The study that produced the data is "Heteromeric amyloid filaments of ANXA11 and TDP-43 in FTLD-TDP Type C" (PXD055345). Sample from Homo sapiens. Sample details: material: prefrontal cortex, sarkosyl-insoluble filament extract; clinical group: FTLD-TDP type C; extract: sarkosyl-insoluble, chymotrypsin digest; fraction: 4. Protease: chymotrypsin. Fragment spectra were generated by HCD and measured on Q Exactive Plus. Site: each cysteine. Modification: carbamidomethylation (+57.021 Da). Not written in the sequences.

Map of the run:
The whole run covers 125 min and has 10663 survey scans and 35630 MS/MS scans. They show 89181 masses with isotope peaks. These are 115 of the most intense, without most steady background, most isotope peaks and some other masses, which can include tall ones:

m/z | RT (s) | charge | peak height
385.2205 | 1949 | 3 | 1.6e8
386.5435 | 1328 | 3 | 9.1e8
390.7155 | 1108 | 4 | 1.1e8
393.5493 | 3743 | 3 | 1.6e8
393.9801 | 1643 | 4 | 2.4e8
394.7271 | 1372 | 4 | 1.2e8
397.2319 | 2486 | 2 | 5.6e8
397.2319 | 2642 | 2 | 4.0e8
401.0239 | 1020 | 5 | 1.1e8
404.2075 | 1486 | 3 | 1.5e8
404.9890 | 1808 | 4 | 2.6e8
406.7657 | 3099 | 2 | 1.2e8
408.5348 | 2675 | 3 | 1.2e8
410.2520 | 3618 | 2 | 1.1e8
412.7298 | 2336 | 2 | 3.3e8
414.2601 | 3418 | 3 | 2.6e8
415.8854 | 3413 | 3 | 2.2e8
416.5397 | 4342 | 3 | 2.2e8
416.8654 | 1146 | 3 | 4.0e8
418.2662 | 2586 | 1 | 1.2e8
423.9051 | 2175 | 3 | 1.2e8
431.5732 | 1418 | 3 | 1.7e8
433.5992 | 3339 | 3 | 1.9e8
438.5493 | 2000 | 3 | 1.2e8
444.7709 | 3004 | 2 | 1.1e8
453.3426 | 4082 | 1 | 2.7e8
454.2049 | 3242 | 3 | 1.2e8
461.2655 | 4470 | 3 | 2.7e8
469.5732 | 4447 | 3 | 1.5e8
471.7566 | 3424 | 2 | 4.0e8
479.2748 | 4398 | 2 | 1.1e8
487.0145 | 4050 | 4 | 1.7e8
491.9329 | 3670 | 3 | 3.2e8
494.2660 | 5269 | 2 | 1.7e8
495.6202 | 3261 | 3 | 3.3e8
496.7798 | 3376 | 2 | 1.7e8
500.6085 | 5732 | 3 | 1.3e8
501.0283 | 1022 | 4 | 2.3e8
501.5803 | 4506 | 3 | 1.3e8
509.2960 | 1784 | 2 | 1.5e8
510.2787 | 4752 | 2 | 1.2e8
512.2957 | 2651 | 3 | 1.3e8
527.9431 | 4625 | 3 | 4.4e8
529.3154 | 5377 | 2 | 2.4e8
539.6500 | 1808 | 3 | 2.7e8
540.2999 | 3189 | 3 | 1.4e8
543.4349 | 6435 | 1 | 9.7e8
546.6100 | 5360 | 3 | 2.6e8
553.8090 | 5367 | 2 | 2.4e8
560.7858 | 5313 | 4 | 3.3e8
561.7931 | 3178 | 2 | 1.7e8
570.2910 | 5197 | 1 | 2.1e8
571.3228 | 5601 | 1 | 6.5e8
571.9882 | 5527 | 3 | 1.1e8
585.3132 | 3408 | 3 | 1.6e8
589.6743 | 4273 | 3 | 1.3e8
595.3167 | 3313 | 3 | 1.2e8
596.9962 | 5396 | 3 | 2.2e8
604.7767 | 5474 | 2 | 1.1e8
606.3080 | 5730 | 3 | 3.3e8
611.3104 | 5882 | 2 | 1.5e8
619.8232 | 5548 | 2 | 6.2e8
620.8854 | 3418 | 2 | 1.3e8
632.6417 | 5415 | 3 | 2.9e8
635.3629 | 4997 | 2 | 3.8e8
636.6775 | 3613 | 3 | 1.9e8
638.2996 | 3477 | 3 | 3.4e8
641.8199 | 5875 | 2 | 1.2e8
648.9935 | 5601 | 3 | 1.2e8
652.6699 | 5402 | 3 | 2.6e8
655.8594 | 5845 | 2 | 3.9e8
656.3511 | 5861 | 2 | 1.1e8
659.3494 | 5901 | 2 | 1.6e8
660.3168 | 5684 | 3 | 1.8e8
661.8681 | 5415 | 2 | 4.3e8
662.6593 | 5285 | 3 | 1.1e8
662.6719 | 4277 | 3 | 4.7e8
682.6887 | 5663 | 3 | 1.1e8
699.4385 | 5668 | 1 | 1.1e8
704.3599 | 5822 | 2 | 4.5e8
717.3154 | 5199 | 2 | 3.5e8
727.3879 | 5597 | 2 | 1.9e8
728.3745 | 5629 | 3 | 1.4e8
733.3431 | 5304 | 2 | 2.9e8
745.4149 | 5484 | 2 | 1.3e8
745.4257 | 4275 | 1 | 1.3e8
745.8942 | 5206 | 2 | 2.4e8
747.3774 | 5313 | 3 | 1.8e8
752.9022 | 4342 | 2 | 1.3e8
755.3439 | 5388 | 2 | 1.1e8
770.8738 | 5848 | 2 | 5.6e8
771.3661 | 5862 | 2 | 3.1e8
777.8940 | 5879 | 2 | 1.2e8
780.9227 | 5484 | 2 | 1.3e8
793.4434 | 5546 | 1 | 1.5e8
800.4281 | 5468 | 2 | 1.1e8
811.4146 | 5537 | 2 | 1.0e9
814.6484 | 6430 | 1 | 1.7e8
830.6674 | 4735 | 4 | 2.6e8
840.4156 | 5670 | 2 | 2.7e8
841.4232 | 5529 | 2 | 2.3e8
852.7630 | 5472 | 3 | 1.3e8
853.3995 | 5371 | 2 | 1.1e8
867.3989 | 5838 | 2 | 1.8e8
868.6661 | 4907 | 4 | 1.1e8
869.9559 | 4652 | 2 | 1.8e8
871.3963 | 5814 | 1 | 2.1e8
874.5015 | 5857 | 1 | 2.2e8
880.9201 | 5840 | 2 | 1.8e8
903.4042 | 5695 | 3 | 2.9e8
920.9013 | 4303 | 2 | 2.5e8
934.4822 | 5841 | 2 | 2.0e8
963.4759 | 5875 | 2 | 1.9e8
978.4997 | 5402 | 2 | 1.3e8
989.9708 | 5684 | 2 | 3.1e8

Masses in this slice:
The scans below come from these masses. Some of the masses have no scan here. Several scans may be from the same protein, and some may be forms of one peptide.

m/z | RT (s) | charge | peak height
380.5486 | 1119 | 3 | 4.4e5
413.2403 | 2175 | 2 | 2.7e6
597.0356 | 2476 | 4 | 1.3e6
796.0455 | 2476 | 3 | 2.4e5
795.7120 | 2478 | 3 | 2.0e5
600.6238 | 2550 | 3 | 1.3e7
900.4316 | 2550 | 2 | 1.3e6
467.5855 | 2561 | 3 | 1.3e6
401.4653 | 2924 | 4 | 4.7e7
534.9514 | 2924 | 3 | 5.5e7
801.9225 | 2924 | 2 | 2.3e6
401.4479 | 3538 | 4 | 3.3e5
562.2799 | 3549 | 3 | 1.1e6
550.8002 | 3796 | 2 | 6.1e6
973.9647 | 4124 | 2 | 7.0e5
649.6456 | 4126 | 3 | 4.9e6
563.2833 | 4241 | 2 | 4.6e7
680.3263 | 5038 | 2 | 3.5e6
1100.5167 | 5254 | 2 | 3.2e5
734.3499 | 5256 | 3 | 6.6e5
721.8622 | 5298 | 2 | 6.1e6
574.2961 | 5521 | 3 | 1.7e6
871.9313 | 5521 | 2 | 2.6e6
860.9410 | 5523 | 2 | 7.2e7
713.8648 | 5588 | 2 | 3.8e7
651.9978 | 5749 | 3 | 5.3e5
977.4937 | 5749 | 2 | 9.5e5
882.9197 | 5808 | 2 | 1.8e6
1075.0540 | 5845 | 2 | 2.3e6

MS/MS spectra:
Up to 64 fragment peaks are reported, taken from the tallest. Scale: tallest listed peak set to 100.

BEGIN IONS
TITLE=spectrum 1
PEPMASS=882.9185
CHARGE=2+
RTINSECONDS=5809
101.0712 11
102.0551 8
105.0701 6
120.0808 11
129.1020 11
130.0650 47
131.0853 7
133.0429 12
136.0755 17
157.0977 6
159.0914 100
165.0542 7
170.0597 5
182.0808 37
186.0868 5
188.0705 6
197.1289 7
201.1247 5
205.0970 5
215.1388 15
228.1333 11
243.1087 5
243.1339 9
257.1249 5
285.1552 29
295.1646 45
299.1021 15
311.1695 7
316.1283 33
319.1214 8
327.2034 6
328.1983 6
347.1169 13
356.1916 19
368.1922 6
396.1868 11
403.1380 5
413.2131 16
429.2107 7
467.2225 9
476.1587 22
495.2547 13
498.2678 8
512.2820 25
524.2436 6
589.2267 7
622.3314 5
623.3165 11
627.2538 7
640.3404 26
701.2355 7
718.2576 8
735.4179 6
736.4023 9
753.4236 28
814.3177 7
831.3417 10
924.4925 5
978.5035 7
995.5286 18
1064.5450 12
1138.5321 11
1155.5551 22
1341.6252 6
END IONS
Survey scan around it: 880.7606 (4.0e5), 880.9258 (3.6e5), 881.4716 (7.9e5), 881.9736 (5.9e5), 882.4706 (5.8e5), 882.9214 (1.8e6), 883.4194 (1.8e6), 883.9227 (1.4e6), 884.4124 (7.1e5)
Explained peaks: 159.09 W immonium, 295.16 y_2, 182.08 y_1, 316.13 internal WE, 285.16 b_3, 753.42 b_8, 640.34 b_7, 512.28 b_6, 1155.56 b_12, 476.16 internal CWE, 356.19 b_4, 995.53 b_11, 136.08 Y immonium, 413.21 b_5, 215.14 internal EL-CO, 495.25 b_6-NH3, 347.12 internal CW, 133.04 C(cam) immonium, 1138.53 b_12-NH3, 129.10 a_2, 623.32 b_7-NH3, 228.13 internal VQ, 101.07 Q immonium, 396.19 b_5-NH3, 736.40 b_8-NH3, 243.13 internal EL, 319.12 internal CW-CO, 102.06 E immonium, 978.50 b_11-NH3, 429.21 internal WEL, 1341.63 b_13, 735.42 b_8-H2O, 328.20 a_4, 157.10 b_2, 257.12 internal GQA, 924.49 b_10, 243.11 internal GNA, 622.33 b_7-H2O, 186.09 internal GQ, 403.14 internal GNAC
Match: VGQAGVQIGNACWELY, 99%
Source protein: Tubulin alpha-1B chain (TUBA1B, P68363) (or a close relative)

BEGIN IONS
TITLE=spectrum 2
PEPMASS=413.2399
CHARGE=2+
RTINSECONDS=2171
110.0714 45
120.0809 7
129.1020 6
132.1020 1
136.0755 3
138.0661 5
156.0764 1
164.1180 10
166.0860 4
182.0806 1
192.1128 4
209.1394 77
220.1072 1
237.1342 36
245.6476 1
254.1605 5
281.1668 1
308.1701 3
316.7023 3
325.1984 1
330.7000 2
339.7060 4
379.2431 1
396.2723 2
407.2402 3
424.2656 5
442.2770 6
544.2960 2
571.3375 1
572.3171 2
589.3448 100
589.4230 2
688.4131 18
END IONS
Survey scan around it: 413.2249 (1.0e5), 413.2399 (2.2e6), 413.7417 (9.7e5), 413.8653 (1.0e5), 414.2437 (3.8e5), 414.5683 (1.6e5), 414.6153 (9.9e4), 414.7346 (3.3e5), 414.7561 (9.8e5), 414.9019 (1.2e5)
Explained peaks: 589.34 y_5, 209.14 a_2, 110.07 H immonium, 237.13 b_2, 688.41 y_6, 120.08 F immonium, 254.16 internal PR, 424.27 internal VPRA, 166.09 y_1, 572.32 y_5-NH3, 330.70 b_6²⁺, 544.30 b_5-NH3, 281.17 b_5²⁺, 245.65 b_4²⁺, 325.20 internal PRA
Match: HVPRAVF, 99%
Source protein: Tubulin alpha-1B chain (TUBA1B, P68363) (or a close relative)

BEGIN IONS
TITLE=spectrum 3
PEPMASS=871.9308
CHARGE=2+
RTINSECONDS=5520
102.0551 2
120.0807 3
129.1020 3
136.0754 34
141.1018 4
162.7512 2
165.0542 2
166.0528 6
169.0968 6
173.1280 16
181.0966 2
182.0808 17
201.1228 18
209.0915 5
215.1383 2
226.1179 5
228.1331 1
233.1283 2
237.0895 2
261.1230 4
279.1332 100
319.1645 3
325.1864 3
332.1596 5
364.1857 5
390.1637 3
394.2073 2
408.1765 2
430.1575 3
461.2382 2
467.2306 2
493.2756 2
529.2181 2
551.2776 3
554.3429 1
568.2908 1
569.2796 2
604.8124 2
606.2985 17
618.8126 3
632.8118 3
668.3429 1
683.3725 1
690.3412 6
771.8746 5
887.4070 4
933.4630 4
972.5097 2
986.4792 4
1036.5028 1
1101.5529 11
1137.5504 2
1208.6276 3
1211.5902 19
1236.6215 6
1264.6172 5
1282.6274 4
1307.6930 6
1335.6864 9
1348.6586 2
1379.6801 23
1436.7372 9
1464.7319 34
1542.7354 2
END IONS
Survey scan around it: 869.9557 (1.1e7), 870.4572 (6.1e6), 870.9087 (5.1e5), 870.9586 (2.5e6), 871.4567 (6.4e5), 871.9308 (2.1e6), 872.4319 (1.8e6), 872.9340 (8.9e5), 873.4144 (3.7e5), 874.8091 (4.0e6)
Explained peaks: no ion series assigned
Match: unassigned

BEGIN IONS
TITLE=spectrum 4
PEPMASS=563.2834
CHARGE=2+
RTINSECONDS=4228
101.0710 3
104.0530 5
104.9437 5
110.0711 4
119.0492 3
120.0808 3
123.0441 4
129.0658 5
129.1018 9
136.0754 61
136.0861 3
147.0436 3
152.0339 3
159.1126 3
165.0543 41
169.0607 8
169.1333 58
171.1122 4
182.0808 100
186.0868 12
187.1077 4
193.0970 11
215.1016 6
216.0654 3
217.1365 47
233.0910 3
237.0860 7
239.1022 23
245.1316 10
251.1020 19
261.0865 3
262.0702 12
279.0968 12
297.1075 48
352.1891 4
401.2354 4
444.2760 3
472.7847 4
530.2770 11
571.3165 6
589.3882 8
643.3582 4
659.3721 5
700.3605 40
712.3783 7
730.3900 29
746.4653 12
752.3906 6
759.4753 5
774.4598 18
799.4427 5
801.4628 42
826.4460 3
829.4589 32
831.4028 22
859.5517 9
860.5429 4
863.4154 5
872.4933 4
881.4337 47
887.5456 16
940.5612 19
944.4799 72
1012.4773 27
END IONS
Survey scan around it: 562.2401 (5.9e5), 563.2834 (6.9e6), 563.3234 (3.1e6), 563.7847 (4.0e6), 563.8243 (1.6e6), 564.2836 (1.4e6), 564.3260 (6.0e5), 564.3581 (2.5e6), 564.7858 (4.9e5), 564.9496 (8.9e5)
Explained peaks: 182.08 y_1, 944.48 b_8, 136.08 Y immonium, 297.11 y_2, 881.43 y_7, 217.14 a_2, 801.46 a_7, 829.46 b_7, 730.39 b_6, 1012.48 y_8, 279.10 y_2-H2O, 530.28 b_4, 245.13 b_2, 712.38 b_6-H2O, 215.10 internal VD, 752.39 y_6, 104.05 M immonium, 643.36 b_5, 187.11 internal SV, 159.11 internal SV-CO
Match: LMERLSVDY, 99%
Source protein: Tubulin alpha-1B chain (TUBA1B, P68363) (or a close relative)

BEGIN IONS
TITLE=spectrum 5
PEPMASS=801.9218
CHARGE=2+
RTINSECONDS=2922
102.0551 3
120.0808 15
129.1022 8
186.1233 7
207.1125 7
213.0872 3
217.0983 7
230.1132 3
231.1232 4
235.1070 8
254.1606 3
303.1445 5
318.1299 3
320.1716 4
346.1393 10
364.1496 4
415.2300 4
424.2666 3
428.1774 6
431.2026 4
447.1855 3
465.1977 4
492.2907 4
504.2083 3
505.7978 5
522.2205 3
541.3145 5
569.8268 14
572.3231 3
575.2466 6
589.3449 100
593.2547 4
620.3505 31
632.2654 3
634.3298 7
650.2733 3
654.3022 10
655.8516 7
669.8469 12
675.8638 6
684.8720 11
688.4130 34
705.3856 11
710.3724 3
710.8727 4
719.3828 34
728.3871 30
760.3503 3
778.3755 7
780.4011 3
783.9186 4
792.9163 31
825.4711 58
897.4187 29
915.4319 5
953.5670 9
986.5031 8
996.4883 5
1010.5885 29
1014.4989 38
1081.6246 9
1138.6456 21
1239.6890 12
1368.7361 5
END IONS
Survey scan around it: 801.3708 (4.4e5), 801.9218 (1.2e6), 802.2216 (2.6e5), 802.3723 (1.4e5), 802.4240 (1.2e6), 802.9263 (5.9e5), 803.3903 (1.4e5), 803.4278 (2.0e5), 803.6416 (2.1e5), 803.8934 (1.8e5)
Against scan 2, the neutral mass is about 777.36 Da heavier. Recurring here: scan 2's y_5 and y_6. Moved by the same mass, divided by the ion's charge: scan 2's b_2 to 1014.50 (b_10 here), b_4²⁺ to 634.33 (b_12²⁺ here), b_5²⁺ to 669.85 (b_13²⁺ here), b_6²⁺ to 719.38 (b_14²⁺ here).
Explained peaks: 589.34 y_5, 825.47 y_7, 1014.50 b_10, 688.41 y_6, 719.38 b_14²⁺, 620.35 y_12²⁺, 792.92 prec-H2O²⁺, 728.39 y_14²⁺, 897.42 b_9-H2O, 1010.59 y_9, 1138.65 y_11, 120.08 F immonium, 569.83 y_11²⁺, 1239.69 y_12, 669.85 b_13²⁺, 684.87 y_13²⁺, 346.14 b_3-H2O, 953.57 y_8, 1081.62 y_10, 235.11 b_2, 986.50 a_10, 217.10 b_2-H2O, 634.33 b_12²⁺, 778.38 b_8, 186.12 internal GK, 207.11 a_2, 675.86 y_13-H2O²⁺, 575.25 b_6-H2O, 996.49 b_10-H2O, 1368.74 y_13, 505.80 y_9²⁺, 541.31 y_10²⁺, 915.43 b_9, 364.15 b_3, 710.87 b_14-NH3²⁺, 492.29 y_4, 465.20 b_4, 593.25 b_6, 102.06 E immonium, 504.21 b_5-H2O, 650.27 b_7, 447.19 b_4-H2O, 230.11 internal TGA, 710.37 b_14-H2O²⁺, 632.27 b_7-H2O, 572.32 y_5-NH3, 318.13 internal SET, 522.22 b_5, 254.16 internal PR, 424.27 internal VPRA
Match: FSETGAGKHVPRAVF, 99%
Source protein: Tubulin alpha-1B chain (TUBA1B, P68363) (or a close relative)

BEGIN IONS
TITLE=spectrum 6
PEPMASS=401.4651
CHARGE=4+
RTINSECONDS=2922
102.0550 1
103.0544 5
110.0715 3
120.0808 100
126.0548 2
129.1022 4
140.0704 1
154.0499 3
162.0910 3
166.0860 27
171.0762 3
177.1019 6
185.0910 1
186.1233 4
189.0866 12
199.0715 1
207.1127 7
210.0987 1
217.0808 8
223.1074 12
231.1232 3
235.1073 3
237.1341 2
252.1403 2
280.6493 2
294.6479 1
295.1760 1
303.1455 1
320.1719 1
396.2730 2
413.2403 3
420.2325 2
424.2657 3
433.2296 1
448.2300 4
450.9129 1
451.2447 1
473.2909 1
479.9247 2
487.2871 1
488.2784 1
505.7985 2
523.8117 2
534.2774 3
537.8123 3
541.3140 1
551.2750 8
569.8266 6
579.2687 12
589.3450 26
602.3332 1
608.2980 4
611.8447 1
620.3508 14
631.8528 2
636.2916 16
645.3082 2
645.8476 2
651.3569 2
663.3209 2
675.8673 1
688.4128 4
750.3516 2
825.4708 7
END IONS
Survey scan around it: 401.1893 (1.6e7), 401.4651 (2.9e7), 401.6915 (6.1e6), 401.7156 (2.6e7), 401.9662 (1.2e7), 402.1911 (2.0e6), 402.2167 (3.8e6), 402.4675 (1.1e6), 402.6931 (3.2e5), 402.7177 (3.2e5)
Same neutral mass as scan 5, at another charge and at about the same time. Shared peaks include that scan's b_2, y_5, y_6, y_7, y_9²⁺, y_10²⁺, y_11²⁺ and y_12²⁺.
Explained peaks: 120.08 F immonium, 166.09 y_1, 589.35 y_5, 620.35 y_12²⁺, 189.09 internal SE-CO, 217.08 internal SE, 825.47 y_7, 207.11 a_2, 569.83 y_11²⁺, 688.41 y_6, 186.12 internal GK, 110.07 H immonium, 235.11 b_2, 413.24 y_7²⁺, 424.27 internal VPRA, 505.80 y_9²⁺, 237.13 internal HV, 479.92 b_14³⁺, 102.06 E immonium, 295.18 y_5²⁺, 541.31 y_10²⁺, 675.87 y_13-H2O²⁺, 199.07 internal SE-H2O
Match: FSETGAGKHVPRAVF, 99%
Source protein: Tubulin alpha-1B chain (TUBA1B, P68363) (or a close relative)

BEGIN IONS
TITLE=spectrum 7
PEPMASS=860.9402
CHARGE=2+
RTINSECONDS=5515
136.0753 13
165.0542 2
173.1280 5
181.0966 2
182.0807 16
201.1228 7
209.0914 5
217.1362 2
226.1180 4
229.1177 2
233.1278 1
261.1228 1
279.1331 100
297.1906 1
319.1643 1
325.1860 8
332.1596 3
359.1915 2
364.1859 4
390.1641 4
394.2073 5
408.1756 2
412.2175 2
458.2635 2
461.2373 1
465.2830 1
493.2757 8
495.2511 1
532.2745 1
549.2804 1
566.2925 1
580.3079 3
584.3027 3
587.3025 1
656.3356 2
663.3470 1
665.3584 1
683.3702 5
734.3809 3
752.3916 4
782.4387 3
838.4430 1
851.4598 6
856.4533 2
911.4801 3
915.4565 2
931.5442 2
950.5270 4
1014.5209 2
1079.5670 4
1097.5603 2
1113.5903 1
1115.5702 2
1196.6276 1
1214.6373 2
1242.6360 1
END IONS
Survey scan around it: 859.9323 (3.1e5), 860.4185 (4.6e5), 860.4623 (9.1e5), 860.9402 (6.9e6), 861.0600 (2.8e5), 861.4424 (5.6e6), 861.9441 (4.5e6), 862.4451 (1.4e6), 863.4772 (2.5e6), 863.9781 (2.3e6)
Explained peaks: 279.13 y_2, 182.08 y_1, 136.08 Y immonium, 325.19 internal PQV, 493.28 internal PAPQV, 201.12 b_2, 394.21 internal PAPQ, 173.13 a_2, 226.12 internal PQ, 364.19 b_3, 390.16 y_3-H2O, 584.30 internal PQVSTA, 580.31 internal PAPQVS, 332.16 internal YPA, 1115.57 b_11, 412.22 internal PQVS, 856.45 b_8, 408.18 y_3, 229.12 internal VE, 1214.64 b_12, 359.19 internal VSTA, 1097.56 b_11-H2O, 461.24 b_4, 532.27 b_5, 1196.63 b_12-H2O, 1242.64 y_12-H2O, 838.44 b_8-H2O, 261.12 y_2-H2O
Match: SIYPAPQVSTAVVEPY, 99%
Source protein: Tubulin alpha-1B chain (TUBA1B, P68363) (or a close relative)

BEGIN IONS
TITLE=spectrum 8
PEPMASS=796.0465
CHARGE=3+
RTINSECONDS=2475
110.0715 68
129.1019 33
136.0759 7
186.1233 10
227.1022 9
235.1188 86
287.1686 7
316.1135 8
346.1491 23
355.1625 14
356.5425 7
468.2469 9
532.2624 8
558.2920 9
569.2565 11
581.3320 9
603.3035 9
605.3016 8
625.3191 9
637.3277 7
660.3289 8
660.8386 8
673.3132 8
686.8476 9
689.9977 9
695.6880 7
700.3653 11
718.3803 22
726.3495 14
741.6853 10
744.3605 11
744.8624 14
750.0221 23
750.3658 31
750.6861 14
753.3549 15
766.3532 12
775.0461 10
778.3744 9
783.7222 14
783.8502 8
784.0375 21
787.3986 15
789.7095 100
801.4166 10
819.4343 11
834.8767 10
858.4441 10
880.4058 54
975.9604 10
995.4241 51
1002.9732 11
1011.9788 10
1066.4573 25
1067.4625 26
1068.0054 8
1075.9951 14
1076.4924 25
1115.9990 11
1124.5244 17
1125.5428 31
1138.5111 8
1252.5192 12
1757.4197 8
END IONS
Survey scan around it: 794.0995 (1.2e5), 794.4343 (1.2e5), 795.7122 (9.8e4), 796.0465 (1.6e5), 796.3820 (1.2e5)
Explained peaks: 789.71 prec-H2O³⁺, 235.12 b_2, 110.07 H immonium, 880.41 y_7, 995.42 y_8, 1067.46 y_9 isotope, 1076.49 y_19²⁺ isotope, 1066.46 y_9, 346.15 b_3-H2O, 750.02 y_20³⁺, 718.38 b_6, 1124.52 y_20²⁺, 753.35 b_14²⁺, 744.86 b_14-NH3²⁺, 1076.00 y_19²⁺, 1252.52 y_11, 766.35 y_6, 569.26 y_10²⁺, 1116.00 y_20-NH3²⁺, 819.43 b_7, 1002.97 y_18-NH3²⁺, 700.37 b_6-H2O, 744.36 b_14-H2O²⁺, 801.42 b_7-H2O, 186.12 internal GK, 858.44 b_8-H2O, 603.30 y_5, 227.10 internal PE, 558.29 b_10-H2O²⁺, 686.85 b_13-H2O²⁺, 660.33 b_12²⁺, 605.30 b_5, 316.11 internal EDA, 783.85 y_14²⁺, 532.26 y_4, 287.17 internal TGK, 136.08 Y immonium
Match: HPEQLITGKEDAAN(deam)NYARGHY selected as M+1, 90%
Source protein: Tubulin alpha-1B chain (TUBA1B, P68363) (or a close relative)

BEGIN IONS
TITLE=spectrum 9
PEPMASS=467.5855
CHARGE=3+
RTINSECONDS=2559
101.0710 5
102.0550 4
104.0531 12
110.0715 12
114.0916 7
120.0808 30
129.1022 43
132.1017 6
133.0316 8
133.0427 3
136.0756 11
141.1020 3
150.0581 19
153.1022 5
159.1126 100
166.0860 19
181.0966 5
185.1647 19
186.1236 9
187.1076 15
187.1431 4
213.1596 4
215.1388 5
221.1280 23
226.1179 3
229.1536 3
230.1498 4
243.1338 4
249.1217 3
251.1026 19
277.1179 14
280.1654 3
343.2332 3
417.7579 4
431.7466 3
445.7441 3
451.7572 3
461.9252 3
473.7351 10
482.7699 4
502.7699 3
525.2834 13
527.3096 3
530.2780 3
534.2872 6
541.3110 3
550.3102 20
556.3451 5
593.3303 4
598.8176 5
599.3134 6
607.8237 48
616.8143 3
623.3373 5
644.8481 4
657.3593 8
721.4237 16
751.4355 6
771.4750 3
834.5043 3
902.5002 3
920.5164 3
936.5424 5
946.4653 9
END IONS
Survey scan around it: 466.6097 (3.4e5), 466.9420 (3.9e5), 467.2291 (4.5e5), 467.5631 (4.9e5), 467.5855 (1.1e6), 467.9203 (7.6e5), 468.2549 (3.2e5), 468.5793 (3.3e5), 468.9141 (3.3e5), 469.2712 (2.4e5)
Explained peaks: 159.11 a_2, 607.82 y_10²⁺, 120.08 F immonium, 550.31 y_9²⁺, 166.09 y_1, 187.11 b_2, 277.12 y_2-H2O, 136.08 Y immonium, 186.12 internal GK, 657.36 y_11²⁺, 599.31 y_10-NH3²⁺, 751.44 y_6, 623.34 y_5, 215.14 internal LE-CO, 598.82 y_10-H2O²⁺, 936.54 y_8, 243.13 internal LE, 102.06 E immonium
Match: SVDYGKKSKLEF, 99%
Source protein: Tubulin alpha-1B chain (TUBA1B, P68363) (or a close relative)

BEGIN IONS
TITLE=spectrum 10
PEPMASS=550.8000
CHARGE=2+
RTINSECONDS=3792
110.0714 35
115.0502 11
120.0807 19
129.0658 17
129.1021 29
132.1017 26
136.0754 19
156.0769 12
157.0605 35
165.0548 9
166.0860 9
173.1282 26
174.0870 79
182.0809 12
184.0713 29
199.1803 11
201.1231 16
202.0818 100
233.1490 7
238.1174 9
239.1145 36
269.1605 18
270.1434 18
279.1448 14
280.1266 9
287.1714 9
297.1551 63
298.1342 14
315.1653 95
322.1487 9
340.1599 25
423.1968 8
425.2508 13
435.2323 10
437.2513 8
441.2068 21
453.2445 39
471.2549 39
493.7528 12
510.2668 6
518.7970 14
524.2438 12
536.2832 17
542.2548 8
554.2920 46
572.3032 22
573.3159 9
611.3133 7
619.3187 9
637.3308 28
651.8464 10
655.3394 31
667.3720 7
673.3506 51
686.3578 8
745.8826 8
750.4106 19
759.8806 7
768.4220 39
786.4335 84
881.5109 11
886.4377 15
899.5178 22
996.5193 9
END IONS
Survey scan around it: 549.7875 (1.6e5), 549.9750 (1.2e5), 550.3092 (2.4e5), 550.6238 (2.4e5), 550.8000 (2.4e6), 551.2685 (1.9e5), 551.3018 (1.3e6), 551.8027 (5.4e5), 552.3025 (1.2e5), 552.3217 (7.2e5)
Explained peaks: 202.08 b_2, 315.17 b_3, 786.43 y_7, 174.09 a_2, 297.16 b_3-H2O, 673.35 y_6, 554.29 y_5-H2O, 453.24 y_4-H2O, 768.42 y_7-H2O, 471.25 y_4, 239.11 internal TH, 110.07 H immonium, 655.34 y_6-H2O, 184.07 b_2-H2O, 173.13 internal SI-CO, 132.10 y_1, 340.16 internal TTH, 572.30 y_5, 899.52 y_8, 441.21 internal TTHT, 201.12 internal SI, 881.51 y_8-H2O, 287.17 a_3, 322.15 internal TTH-H2O, 233.15 y_2
Match: NSILTTHTTL, 99%
Source protein: Tubulin alpha-1B chain (TUBA1B, P68363) (or a close relative)

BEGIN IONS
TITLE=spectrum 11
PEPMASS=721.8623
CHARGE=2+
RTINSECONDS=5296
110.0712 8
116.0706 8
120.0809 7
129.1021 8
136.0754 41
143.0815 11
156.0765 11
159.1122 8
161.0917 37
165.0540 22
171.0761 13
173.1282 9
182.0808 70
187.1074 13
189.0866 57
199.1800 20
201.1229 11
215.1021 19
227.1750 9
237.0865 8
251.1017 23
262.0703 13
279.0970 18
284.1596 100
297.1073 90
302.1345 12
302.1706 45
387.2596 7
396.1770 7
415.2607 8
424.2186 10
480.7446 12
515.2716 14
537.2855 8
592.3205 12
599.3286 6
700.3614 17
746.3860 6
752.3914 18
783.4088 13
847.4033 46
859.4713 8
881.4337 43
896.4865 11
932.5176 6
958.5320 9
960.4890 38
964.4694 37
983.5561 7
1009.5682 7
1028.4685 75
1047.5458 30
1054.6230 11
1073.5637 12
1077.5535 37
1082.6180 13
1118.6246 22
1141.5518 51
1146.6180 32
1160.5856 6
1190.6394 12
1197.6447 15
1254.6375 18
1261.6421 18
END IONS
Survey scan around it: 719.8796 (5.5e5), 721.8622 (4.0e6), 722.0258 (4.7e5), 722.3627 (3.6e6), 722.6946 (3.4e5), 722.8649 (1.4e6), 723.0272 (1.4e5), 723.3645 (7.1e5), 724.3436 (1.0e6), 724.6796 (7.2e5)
Relative to scan 4, this peptide measures about 317.16 Da heavier. Shared peaks include scan 4's y_1, y_2, y_6 and y_7. Moved by the same mass: that scan's b_6 to 1047.55 (b_9 here), b_7 to 1146.62 (b_10 here), b_8 to 1261.64 (b_11 here).
Explained peaks: 284.16 b_3-H2O, 297.11 y_2, 1028.47 y_8, 182.08 y_1, 189.09 b_2, 1141.55 y_9, 302.17 b_3, 881.43 y_7, 136.08 Y immonium, 161.09 a_2, 964.47 y_8-CH4SO, 1077.55 y_9-CH4SO, 1146.62 b_10, 1047.55 b_9, 1118.62 a_10, 199.18 internal LL-CO, 215.10 internal VD, 752.39 y_6, 1254.64 y_10, 1261.64 b_11, 279.10 y_2-H2O, 1197.64 b_11-CH4SO, 515.27 b_9-H2O²⁺, 171.08 b_2-H2O, 187.11 internal SV, 1082.62 b_10-CH4SO, 1190.64 y_10-CH4SO, 302.13 internal SVD, 201.12 internal SL, 424.22 b_7²⁺, 173.13 internal SL-CO, 227.18 internal LL, 159.11 internal SV-CO, 983.56 b_9-CH4SO, 396.18 y_3
Match: TSLLM(ox)ERLSVDY, 99%
Source protein: Tubulin alpha-1B chain (TUBA1B, P68363) (or a close relative)

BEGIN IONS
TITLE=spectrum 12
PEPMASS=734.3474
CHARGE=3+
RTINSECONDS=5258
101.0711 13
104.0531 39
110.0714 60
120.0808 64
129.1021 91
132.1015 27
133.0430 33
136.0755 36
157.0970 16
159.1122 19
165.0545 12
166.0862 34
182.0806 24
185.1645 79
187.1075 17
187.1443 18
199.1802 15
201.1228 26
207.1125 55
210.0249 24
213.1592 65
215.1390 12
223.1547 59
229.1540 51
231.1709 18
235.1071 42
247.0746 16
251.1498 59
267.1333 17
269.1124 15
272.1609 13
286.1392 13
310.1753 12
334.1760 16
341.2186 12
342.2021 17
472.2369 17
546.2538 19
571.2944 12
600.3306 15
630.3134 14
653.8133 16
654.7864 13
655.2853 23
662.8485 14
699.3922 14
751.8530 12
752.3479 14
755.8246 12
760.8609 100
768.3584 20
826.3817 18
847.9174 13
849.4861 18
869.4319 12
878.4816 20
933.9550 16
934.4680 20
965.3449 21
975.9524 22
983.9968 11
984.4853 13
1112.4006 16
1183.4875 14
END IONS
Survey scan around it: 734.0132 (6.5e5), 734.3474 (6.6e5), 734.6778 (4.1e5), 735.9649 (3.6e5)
Explained peaks: 760.86 b_15²⁺, 185.16 a_2, 213.16 b_2, 104.05 M immonium, 133.04 C(cam) immonium, 132.10 y_1, 826.38 b_16²⁺, 231.17 y_2, 342.20 b_3, 653.81 b_13²⁺, 752.35 b_15-NH3²⁺, 630.31 b_6, 286.14 internal AVD, 751.85 b_15-H2O²⁺
Match: IVESNSSSSTRSAVDMACSVL selected as M+1, 90%
Source protein: Glutamate--cysteine ligase regulatory subunit (GCLM, P48507)

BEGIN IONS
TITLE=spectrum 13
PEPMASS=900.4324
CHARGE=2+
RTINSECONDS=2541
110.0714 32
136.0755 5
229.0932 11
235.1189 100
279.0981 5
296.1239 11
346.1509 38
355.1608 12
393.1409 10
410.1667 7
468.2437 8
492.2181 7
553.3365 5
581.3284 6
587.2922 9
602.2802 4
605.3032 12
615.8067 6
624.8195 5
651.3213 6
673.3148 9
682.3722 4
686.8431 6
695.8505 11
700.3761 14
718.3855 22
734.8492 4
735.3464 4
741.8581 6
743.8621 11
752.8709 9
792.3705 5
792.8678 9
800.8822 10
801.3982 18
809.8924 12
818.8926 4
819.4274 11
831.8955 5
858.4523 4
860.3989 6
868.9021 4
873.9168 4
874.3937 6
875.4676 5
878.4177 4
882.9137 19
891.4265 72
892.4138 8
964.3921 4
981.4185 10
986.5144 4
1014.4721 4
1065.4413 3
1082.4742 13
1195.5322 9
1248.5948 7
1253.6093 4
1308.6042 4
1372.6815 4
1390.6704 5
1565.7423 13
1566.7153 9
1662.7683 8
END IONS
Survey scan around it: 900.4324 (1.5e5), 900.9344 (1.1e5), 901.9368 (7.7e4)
Explained peaks: 235.12 b_2, 891.43 prec-H2O²⁺, 346.15 b_3-H2O, 110.07 H immonium, 718.39 b_6, 700.38 b_6-H2O, 1082.47 y_10, 1565.74 y_14, 605.30 b_5, 809.89 b_15²⁺, 355.16 internal PEQ, 695.85 b_13²⁺, 296.12 y_2, 819.43 b_7, 743.86 b_14-H2O²⁺, 229.09 internal NN, 800.88 b_15-H2O²⁺, 393.14 y_3-NH3, 981.42 y_9, 752.87 b_14²⁺, 587.29 b_5-H2O, 468.24 internal PEQL, 410.17 y_3, 492.22 b_4, 615.81 b_11-H2O²⁺, 686.84 b_13-H2O²⁺, 581.33 internal PEQLI, 651.32 b_12-H2O²⁺, 831.90 y_15²⁺, 279.10 y_2-NH3, 624.82 b_11²⁺, 136.08 Y immonium, 858.45 b_8-H2O, 964.39 y_9-NH3, 682.37 internal PEQLIT, 1372.68 b_13-H2O, 1065.44 y_10-NH3
Match: HPEQLITGKEDAANNY, 99%
Source protein: Tubulin alpha-1B chain (TUBA1B, P68363) (or a close relative)

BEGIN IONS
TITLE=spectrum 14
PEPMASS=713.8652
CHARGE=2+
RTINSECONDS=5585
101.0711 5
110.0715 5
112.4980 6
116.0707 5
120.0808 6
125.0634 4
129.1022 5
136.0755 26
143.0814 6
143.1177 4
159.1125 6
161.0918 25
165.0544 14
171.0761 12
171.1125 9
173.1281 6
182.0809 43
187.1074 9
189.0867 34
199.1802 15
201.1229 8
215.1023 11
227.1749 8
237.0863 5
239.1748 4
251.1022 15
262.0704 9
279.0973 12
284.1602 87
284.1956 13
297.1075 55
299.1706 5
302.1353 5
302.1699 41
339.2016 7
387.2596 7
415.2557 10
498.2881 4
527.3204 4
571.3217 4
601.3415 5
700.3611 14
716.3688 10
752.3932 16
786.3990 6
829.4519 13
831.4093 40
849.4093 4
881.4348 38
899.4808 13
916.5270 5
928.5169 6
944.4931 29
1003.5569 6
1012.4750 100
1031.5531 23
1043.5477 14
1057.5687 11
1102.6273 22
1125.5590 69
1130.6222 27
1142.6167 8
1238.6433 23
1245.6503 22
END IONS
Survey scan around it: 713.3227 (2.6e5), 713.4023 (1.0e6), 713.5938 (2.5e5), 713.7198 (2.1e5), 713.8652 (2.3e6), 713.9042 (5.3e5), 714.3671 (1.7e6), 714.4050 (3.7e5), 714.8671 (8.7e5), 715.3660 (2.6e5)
Against scan 11, this peptide measures about 15.99 Da lighter. The peaks in common include that scan's b_2, b_3, y_1, y_2, y_6 and y_7. Moved by the same mass: that scan's b_9 to 1031.55, b_10 to 1130.62, b_11 to 1245.65, y_8 to 1012.48, y_9 to 1125.56.
Explained peaks: 1012.48 y_8, 284.16 b_3-H2O, 1125.56 y_9, 297.11 y_2, 182.08 y_1, 302.17 b_3, 881.43 y_7, 189.09 b_2, 1130.62 b_10, 136.08 Y immonium, 161.09 a_2, 1031.55 b_9, 1238.64 y_10, 1245.65 b_11, 1102.63 a_10, 752.39 y_6, 199.18 internal LL-CO, 171.08 b_2-H2O, 279.10 y_2-H2O, 215.10 internal VD, 415.26 b_4, 187.11 internal SV, 227.17 internal LL, 201.12 internal SL, 387.26 a_4, 159.11 internal SV-CO, 1003.56 a_9, 173.13 internal SL-CO, 302.14 internal SVD
Match: TSLLMERLSVDY, 99%
Source protein: Tubulin alpha-1B chain (TUBA1B, P68363) (or a close relative)
Probably co-isolated: VAIVDVIDQNRAL/2 at m/z 713.40, with 171.11 b_2, 284.20 b_3, 498.29 b_5, 601.34 y_5, 716.37 y_6, 829.45 y_7, 928.52 y_8, 1043.55 y_9, 1142.62 y_10

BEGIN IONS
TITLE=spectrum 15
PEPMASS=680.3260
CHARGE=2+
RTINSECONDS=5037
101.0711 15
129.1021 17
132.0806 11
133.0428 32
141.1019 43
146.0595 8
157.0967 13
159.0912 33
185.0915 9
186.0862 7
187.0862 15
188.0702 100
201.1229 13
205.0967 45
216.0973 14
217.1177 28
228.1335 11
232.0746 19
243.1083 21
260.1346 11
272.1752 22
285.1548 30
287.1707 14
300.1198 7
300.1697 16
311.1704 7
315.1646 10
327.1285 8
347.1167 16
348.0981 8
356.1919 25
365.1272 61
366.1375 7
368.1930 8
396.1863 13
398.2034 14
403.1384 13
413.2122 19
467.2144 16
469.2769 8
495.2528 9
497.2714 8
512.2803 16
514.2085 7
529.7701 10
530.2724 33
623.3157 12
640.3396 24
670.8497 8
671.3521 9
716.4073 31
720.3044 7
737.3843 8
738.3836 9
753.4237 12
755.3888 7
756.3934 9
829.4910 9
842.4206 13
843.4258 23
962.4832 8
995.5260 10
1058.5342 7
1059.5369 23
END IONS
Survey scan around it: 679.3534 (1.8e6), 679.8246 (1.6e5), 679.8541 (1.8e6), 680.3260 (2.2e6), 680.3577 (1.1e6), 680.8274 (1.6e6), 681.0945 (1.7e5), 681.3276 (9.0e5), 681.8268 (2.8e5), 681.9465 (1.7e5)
Relative to scan 1, the neutral mass is about 405.18 Da lighter. Recurring here: that scan's b_2, b_3, b_4, b_5, b_6, b_7, b_8 and b_11.
Explained peaks: 365.13 y_2, 205.10 y_1, 159.09 W immonium, 133.04 C(cam) immonium, 285.15 b_3, 356.19 b_4, 640.34 b_7, 243.11 internal GNA, 413.21 b_5, 129.10 a_2, 347.12 y_2-H2O, 512.28 b_6, 187.09 y_1-H2O, 101.07 Q immonium, 396.19 b_5-NH3, 403.14 internal GNAC, 157.10 b_2, 753.42 b_8, 623.32 b_7-NH3, 228.13 internal AGV, 995.53 b_11, 495.25 b_6-NH3, 720.30 y_6
Match: VGQAGVQIGNACW, 99%
Source protein: Tubulin alpha-1B chain (TUBA1B, P68363) (or a close relative)

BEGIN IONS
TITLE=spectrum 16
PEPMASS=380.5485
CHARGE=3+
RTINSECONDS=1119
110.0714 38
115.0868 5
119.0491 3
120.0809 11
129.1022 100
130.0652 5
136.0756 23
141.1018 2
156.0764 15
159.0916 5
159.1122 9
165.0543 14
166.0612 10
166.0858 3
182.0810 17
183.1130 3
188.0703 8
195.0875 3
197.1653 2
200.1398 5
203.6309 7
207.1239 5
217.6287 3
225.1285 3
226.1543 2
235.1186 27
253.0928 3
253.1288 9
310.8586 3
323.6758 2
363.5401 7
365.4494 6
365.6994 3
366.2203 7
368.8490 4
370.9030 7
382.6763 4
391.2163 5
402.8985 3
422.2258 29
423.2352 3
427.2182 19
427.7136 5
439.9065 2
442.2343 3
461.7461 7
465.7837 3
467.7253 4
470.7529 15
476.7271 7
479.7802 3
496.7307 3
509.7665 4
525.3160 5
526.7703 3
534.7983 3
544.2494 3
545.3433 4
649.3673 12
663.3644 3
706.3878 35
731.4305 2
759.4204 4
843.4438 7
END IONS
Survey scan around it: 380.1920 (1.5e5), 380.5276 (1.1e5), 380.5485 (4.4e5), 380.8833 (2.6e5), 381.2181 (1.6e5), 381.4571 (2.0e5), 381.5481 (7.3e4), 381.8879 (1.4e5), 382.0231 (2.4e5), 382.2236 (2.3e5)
Explained peaks: 110.07 H immonium, 706.39 y_6, 422.23 y_7²⁺, 136.08 Y immonium, 182.08 y_1, 470.75 y_8²⁺, 649.37 y_5, 461.75 y_8-H2O²⁺, 843.44 y_7, 200.14 b_2, 217.63 b_4²⁺, 534.80 y_9²⁺, 423.24 b_8²⁺, 183.11 b_2-NH3, 479.78 b_9²⁺
Match: AKPHGPRTLY, 99%
Source protein: GPI-anchor transamidase component GPAA1 (GPAA1, O43292)

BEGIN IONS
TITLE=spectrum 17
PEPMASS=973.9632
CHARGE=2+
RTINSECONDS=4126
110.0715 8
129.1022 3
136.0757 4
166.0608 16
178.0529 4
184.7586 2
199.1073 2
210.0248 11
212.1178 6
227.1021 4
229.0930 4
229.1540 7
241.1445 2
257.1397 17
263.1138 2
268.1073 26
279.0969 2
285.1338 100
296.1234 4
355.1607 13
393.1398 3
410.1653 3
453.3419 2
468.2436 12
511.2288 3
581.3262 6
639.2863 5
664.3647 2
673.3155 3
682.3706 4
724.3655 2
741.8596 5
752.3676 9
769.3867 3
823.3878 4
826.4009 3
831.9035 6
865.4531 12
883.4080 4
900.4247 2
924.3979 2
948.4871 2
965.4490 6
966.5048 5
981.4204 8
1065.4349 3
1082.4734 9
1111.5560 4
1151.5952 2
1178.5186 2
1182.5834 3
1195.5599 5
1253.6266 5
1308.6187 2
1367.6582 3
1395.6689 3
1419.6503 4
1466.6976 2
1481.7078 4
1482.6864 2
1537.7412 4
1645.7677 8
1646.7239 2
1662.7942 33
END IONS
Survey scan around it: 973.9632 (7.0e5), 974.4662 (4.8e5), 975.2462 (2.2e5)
Compared with scan 13, this peptide measures about 147.06 Da heavier. Recurring here: that scan's y_2, y_3, y_9, y_10 and y_15²⁺. Moved by the same mass, divided by the ion's charge: scan 13's b_4 to 639.29 (b_5 here), b_5 to 752.37 (b_6 here), b_6 to 865.45 (b_7 here), b_7 to 966.50 (b_8 here), b_13²⁺ to 769.39 (b_14²⁺ here).
Explained peaks: 285.13 b_2, 1662.79 y_15, 257.14 a_2, 355.16 internal PEQ, 468.24 internal PEQL, 865.45 b_7, 752.37 b_6, 1082.47 y_10, 110.07 H immonium, 981.42 y_9, 1645.77 y_15-NH3, 581.33 internal PEQLI, 831.90 y_15²⁺, 965.45 prec-NH3²⁺, 1195.56 y_11, 639.29 b_5, 966.50 b_8, 296.12 y_2, 823.39 y_15-NH3²⁺, 136.08 Y immonium, 1419.65 y_13-NH3, 682.37 internal PEQLIT, 229.09 internal NN, 1537.74 b_14, 227.10 internal PE, 769.39 b_14²⁺, 393.14 y_3-NH3, 511.23 b_4, 1395.67 b_12, 410.17 y_3, 1065.43 y_10-NH3, 826.40 b_15²⁺, 900.42 y_16²⁺, 1308.62 y_12, 1178.52 y_11-NH3, 279.10 y_2-NH3, 948.49 b_8-H2O, 924.40 y_8, 199.11 internal PE-CO
Match: FHPEQLITGKEDAANNY, 99%
Source protein: Tubulin alpha-1B chain (TUBA1B, P68363) (or a close relative)

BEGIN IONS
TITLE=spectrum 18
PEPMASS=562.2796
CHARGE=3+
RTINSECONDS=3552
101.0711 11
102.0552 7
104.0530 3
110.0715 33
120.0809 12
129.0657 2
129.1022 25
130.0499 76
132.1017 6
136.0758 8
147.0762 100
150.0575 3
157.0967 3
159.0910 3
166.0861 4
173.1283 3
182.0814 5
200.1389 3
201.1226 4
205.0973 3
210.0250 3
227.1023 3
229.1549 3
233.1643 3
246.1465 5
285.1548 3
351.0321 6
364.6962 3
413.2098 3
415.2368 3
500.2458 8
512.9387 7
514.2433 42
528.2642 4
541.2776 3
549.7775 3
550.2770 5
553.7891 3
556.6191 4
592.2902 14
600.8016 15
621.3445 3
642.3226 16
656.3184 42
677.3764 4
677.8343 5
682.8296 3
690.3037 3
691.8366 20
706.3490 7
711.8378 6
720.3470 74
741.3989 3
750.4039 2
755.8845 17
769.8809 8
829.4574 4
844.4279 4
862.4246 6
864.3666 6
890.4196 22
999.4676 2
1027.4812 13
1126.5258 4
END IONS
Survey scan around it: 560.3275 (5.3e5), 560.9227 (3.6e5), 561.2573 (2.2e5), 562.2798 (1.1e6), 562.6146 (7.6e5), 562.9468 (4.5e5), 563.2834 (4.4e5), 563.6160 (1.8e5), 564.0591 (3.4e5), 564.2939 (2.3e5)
Explained peaks: 147.08 y_1, 130.05 y_1-NH3, 720.35 b_13²⁺, 656.32 b_11²⁺, 514.24 b_8²⁺, 110.07 H immonium, 129.10 internal VG-CO, 890.42 b_7, 691.84 b_12²⁺, 592.29 b_10²⁺, 1027.48 b_8, 101.07 Q immonium, 769.88 b_14²⁺, 102.06 E immonium, 711.84 b_13-NH3²⁺, 862.42 a_7, 246.15 y_2, 201.12 internal IS, 104.05 M immonium, 690.30 b_5, 157.10 internal VG, 682.83 b_12-H2O²⁺, 173.13 internal IS-CO, 285.15 y_3-H2O, 129.07 y_1-H2O
Match: MRECISIHVGQAGVQ, 99%
Source protein: Tubulin alpha-1B chain (TUBA1B, P68363) (or a close relative)

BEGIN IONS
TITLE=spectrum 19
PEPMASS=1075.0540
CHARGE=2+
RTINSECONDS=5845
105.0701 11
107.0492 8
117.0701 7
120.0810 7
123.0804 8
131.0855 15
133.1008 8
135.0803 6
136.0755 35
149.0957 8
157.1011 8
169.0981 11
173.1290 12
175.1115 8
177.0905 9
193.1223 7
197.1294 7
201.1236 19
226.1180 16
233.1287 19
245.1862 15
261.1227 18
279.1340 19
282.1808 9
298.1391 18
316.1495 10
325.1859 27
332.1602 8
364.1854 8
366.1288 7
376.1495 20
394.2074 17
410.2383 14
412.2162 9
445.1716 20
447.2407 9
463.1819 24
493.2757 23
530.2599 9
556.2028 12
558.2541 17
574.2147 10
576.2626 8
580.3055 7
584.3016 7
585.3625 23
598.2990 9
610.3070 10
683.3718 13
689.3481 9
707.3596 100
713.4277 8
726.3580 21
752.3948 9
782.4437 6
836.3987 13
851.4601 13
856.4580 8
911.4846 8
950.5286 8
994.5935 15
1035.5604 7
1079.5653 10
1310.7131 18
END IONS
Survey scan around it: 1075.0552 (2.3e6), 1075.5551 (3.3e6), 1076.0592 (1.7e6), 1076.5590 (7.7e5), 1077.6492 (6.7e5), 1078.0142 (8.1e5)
Relative to scan 7, this peptide measures about 428.23 Da heavier. The peaks in common include that scan's b_2, b_3 and b_8. Moved by the same mass: that scan's y_1 to 610.31 (y_5 here), y_2 to 707.36 (y_6 here), y_3 to 836.40 (y_7 here).
Explained peaks: 707.36 y_6, 136.08 Y immonium, 325.19 internal PQV, 463.18 internal PYN(deam)S, 493.28 internal PAPQV, 376.15 internal PYN(deam), 201.12 b_2, 298.14 internal N(deam)SI-H2O, 394.21 internal PAPQ, 245.19 y_2, 836.40 y_7, 173.13 a_2, 316.15 internal N(deam)SI, 610.31 y_5, 447.24 y_4, 689.35 y_6-H2O, 412.22 internal PQVS, 364.19 b_3, 856.46 b_8, 576.26 internal PYN(deam)SI, 332.16 internal YPA, 580.31 internal PAPQVS, 584.30 internal PQVSTA, 366.13 internal YN(deam)S
Match: SIYPAPQVSTAVVEPYN(deam)SIL, 85%
Source protein: Tubulin alpha-1B chain (TUBA1B, P68363) (or a close relative)

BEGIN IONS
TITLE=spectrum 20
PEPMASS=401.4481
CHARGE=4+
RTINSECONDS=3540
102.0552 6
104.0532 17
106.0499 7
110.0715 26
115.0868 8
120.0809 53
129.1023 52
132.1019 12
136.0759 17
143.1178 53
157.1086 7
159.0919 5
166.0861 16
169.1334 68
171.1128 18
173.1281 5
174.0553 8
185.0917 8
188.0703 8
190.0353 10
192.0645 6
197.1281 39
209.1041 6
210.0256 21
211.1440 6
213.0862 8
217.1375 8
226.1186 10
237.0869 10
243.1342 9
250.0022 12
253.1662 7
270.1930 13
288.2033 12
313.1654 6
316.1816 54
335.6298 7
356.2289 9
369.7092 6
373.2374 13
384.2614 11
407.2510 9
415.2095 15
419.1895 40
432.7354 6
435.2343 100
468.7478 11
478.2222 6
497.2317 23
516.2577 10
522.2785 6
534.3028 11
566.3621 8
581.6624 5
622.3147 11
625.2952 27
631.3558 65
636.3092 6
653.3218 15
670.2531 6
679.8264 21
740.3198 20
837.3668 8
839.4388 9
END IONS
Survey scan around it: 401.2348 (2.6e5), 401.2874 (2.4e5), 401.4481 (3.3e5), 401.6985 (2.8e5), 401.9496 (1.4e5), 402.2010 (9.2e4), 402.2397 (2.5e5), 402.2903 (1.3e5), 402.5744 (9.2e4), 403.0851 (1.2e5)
Explained peaks: no ion series assigned
Match: not identified

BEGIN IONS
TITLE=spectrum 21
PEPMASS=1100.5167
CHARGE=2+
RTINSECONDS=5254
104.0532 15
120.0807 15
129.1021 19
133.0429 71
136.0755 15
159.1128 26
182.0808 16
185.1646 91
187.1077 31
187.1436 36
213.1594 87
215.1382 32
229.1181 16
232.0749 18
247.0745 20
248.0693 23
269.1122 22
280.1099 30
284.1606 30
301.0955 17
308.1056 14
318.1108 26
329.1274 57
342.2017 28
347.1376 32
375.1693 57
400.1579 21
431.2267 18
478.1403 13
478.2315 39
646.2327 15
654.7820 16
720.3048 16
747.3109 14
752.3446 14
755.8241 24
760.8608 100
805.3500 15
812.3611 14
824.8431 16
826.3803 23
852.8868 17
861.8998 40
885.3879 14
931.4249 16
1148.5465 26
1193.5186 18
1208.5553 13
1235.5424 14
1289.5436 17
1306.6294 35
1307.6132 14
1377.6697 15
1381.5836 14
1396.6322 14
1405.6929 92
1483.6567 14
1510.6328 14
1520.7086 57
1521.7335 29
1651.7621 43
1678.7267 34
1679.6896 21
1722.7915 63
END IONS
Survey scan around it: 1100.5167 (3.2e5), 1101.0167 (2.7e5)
Explained peaks: 760.86 b_15²⁺, 1405.69 b_14, 185.16 a_2, 213.16 b_2, 133.04 C(cam) immonium, 1722.79 b_17, 1520.71 b_15, 329.13 internal CSV-H2O, 1651.76 b_16, 861.90 b_17²⁺, 478.23 y_4, 1306.63 b_13, 347.14 internal CSV, 187.11 internal SV, 342.20 b_3, 159.11 internal SV-CO, 1148.55 b_11, 318.11 internal DMA, 826.38 b_16²⁺, 248.07 internal CS, 247.07 internal DM, 232.07 internal AC, 852.89 b_17-H2O²⁺, 229.12 internal VE, 104.05 M immonium, 1396.63 y_13, 752.34 b_15-NH3²⁺, 478.14 internal DMAC, 1208.56 y_11
Match: IVESNSSSSTRSAVDMACSVL, 99%
Source protein: Glutamate--cysteine ligase regulatory subunit (GCLM, P48507)

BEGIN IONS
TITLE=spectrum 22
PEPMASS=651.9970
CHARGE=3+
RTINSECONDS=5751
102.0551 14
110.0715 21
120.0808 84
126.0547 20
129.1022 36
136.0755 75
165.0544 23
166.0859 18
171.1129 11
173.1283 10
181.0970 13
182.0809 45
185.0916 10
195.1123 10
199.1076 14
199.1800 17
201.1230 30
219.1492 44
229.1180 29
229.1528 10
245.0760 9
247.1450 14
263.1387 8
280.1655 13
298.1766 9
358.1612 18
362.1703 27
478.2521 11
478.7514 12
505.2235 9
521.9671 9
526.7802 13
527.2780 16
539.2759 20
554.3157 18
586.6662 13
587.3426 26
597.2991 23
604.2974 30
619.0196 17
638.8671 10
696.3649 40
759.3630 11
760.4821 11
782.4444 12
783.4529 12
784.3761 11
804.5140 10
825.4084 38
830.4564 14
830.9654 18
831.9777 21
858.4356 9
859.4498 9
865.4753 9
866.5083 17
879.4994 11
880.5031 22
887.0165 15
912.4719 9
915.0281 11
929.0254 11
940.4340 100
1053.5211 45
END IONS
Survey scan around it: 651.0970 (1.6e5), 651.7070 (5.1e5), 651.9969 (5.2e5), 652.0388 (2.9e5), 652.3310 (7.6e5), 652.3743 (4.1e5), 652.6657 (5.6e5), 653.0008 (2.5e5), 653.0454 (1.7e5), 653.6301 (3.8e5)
Explained peaks: 940.43 y_8, 120.08 F immonium, 136.08 Y immonium, 182.08 y_1, 1053.52 y_9, 219.15 a_2, 696.36 y_6, 825.41 y_7, 604.30 b_5, 201.12 internal TV, 229.12 internal DL, 362.17 b_3, 597.30 y_5, 358.16 internal DLE, 199.11 internal PT, 102.06 E immonium, 247.15 b_2, 181.10 internal PT-H2O, 280.17 internal PTV-H2O, 171.11 internal PT-CO, 173.13 internal TV-CO, 298.18 internal PTV, 245.08 internal DE
Match: FVDLEPTVIDEVRTGTY, 99%
Source protein: Tubulin alpha-1B chain (TUBA1B, P68363) (or a close relative)

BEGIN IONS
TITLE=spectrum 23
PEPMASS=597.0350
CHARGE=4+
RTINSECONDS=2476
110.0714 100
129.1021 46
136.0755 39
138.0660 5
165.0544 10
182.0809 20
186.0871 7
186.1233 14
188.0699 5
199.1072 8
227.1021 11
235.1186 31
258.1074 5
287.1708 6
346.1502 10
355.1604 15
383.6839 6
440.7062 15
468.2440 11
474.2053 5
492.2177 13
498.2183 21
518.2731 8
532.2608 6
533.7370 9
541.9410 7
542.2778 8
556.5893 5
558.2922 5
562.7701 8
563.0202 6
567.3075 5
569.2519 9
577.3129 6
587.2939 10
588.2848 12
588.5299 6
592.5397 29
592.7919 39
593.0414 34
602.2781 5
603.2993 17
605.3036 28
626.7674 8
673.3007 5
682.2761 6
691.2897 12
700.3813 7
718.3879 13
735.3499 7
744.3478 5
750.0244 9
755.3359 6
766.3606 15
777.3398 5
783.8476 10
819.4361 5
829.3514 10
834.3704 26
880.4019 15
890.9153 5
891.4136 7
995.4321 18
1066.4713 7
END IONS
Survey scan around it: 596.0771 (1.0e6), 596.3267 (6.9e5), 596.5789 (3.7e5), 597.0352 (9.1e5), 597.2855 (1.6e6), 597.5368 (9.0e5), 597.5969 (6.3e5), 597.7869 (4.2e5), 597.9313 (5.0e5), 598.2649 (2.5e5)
Compared with scan 13, the neutral mass is about 585.26 Da heavier. The peaks in common include scan 13's b_2, b_4, b_5, b_6 and b_7. Shifted by that mass: that scan's y_3 to 995.43 (y_8 here).
Explained peaks: 110.07 H immonium, 136.08 Y immonium, 235.12 b_2, 605.30 b_5, 834.37 y_15²⁺, 498.22 y_8²⁺, 182.08 y_1, 995.43 y_8, 603.30 y_5, 766.36 y_6, 880.40 y_7, 440.71 y_7²⁺, 355.16 internal PEQ, 186.12 internal GK, 492.22 b_4, 718.39 b_6, 691.29 y_12²⁺, 227.10 internal PE, 468.24 internal PEQL, 346.15 b_3-H2O, 783.85 y_14²⁺, 587.29 b_5-H2O, 750.02 y_20³⁺, 569.25 y_10²⁺, 533.74 y_9²⁺, 199.11 internal PE-CO, 562.77 y_20⁴⁺, 626.77 y_11²⁺, 700.38 b_6-H2O, 1066.47 y_9, 735.35 b_20³⁺, 891.41 y_16²⁺ isotope, 287.17 internal TGK, 532.26 y_4, 383.68 y_6²⁺, 563.02 y_20⁴⁺ isotope, 755.34 y_13²⁺, 556.59 y_15³⁺, 890.92 y_16²⁺, 474.21 b_4-H2O, 558.29 b_10-H2O²⁺, 258.11 internal EQ, 819.44 b_7
Match: HPEQLITGKEDAAN(deam)NYARGHY, 98%
Source protein: Tubulin alpha-1B chain (TUBA1B, P68363) (or a close relative)

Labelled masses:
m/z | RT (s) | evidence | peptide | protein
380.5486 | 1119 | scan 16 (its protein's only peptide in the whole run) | AKPHGPRTLY | GPAA1 (rests on one peptide)
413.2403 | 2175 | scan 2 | HVPRAVF | TUBA1B (or a close relative)
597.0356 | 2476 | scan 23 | HPEQLITGKEDAAN(deam)NYARGHY | TUBA1B (or a close relative)
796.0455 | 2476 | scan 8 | HPEQLITGKEDAAN(deam)NYARGHY selected as M+1 | TUBA1B (or a close relative)
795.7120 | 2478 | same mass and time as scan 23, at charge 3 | HPEQLITGKEDAAN(deam)NYARGHY | TUBA1B (or a close relative)
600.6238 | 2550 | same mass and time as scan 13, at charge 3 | HPEQLITGKEDAANNY | TUBA1B (or a close relative)
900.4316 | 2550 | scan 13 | HPEQLITGKEDAANNY | TUBA1B (or a close relative)
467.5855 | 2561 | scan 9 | SVDYGKKSKLEF | TUBA1B (or a close relative)
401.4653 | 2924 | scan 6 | FSETGAGKHVPRAVF | TUBA1B (or a close relative)
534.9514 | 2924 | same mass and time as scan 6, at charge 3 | FSETGAGKHVPRAVF | TUBA1B (or a close relative)
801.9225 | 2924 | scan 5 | FSETGAGKHVPRAVF | TUBA1B (or a close relative)
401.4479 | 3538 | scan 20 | unknown | -
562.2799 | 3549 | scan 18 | MRECISIHVGQAGVQ | TUBA1B (or a close relative)
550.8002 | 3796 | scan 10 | NSILTTHTTL | TUBA1B (or a close relative)
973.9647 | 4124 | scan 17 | FHPEQLITGKEDAANNY | TUBA1B (or a close relative)
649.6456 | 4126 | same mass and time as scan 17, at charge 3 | FHPEQLITGKEDAANNY | TUBA1B (or a close relative)
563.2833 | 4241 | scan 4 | LMERLSVDY | TUBA1B (or a close relative)
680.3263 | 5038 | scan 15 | VGQAGVQIGNACW | TUBA1B (or a close relative)
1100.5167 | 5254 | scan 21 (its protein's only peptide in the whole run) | IVESNSSSSTRSAVDMACSVL | GCLM (rests on one peptide)
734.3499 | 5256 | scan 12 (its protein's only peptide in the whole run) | IVESNSSSSTRSAVDMACSVL selected as M+1 | GCLM (rests on one peptide)
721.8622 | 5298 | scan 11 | TSLLM(ox)ERLSVDY | TUBA1B (or a close relative)
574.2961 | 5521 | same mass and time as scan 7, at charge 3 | SIYPAPQVSTAVVEPY | TUBA1B (or a close relative)
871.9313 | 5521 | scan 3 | unknown | -
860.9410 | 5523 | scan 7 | SIYPAPQVSTAVVEPY | TUBA1B (or a close relative)
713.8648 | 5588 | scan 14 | TSLLMERLSVDY | TUBA1B (or a close relative)
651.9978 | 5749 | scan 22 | FVDLEPTVIDEVRTGTY | TUBA1B (or a close relative)
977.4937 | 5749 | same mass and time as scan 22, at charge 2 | FVDLEPTVIDEVRTGTY | TUBA1B (or a close relative)
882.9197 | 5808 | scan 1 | VGQAGVQIGNACWELY | TUBA1B (or a close relative)
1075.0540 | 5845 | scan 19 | SIYPAPQVSTAVVEPYN(deam)SIL | TUBA1B (or a close relative)

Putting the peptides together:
- Scans 1, 2, 4, 5, 6, 7, 8, 9, 10, 11, 13, 14, 15, 17, 18, 19, 22 and 23: 15 peptides of Tubulin alpha-1B chain (TUBA1B, P68363). These scans cover residues 1-24, 53-83, 87-108 and 150-195 of its 451 residues. Each could also come from a close relative.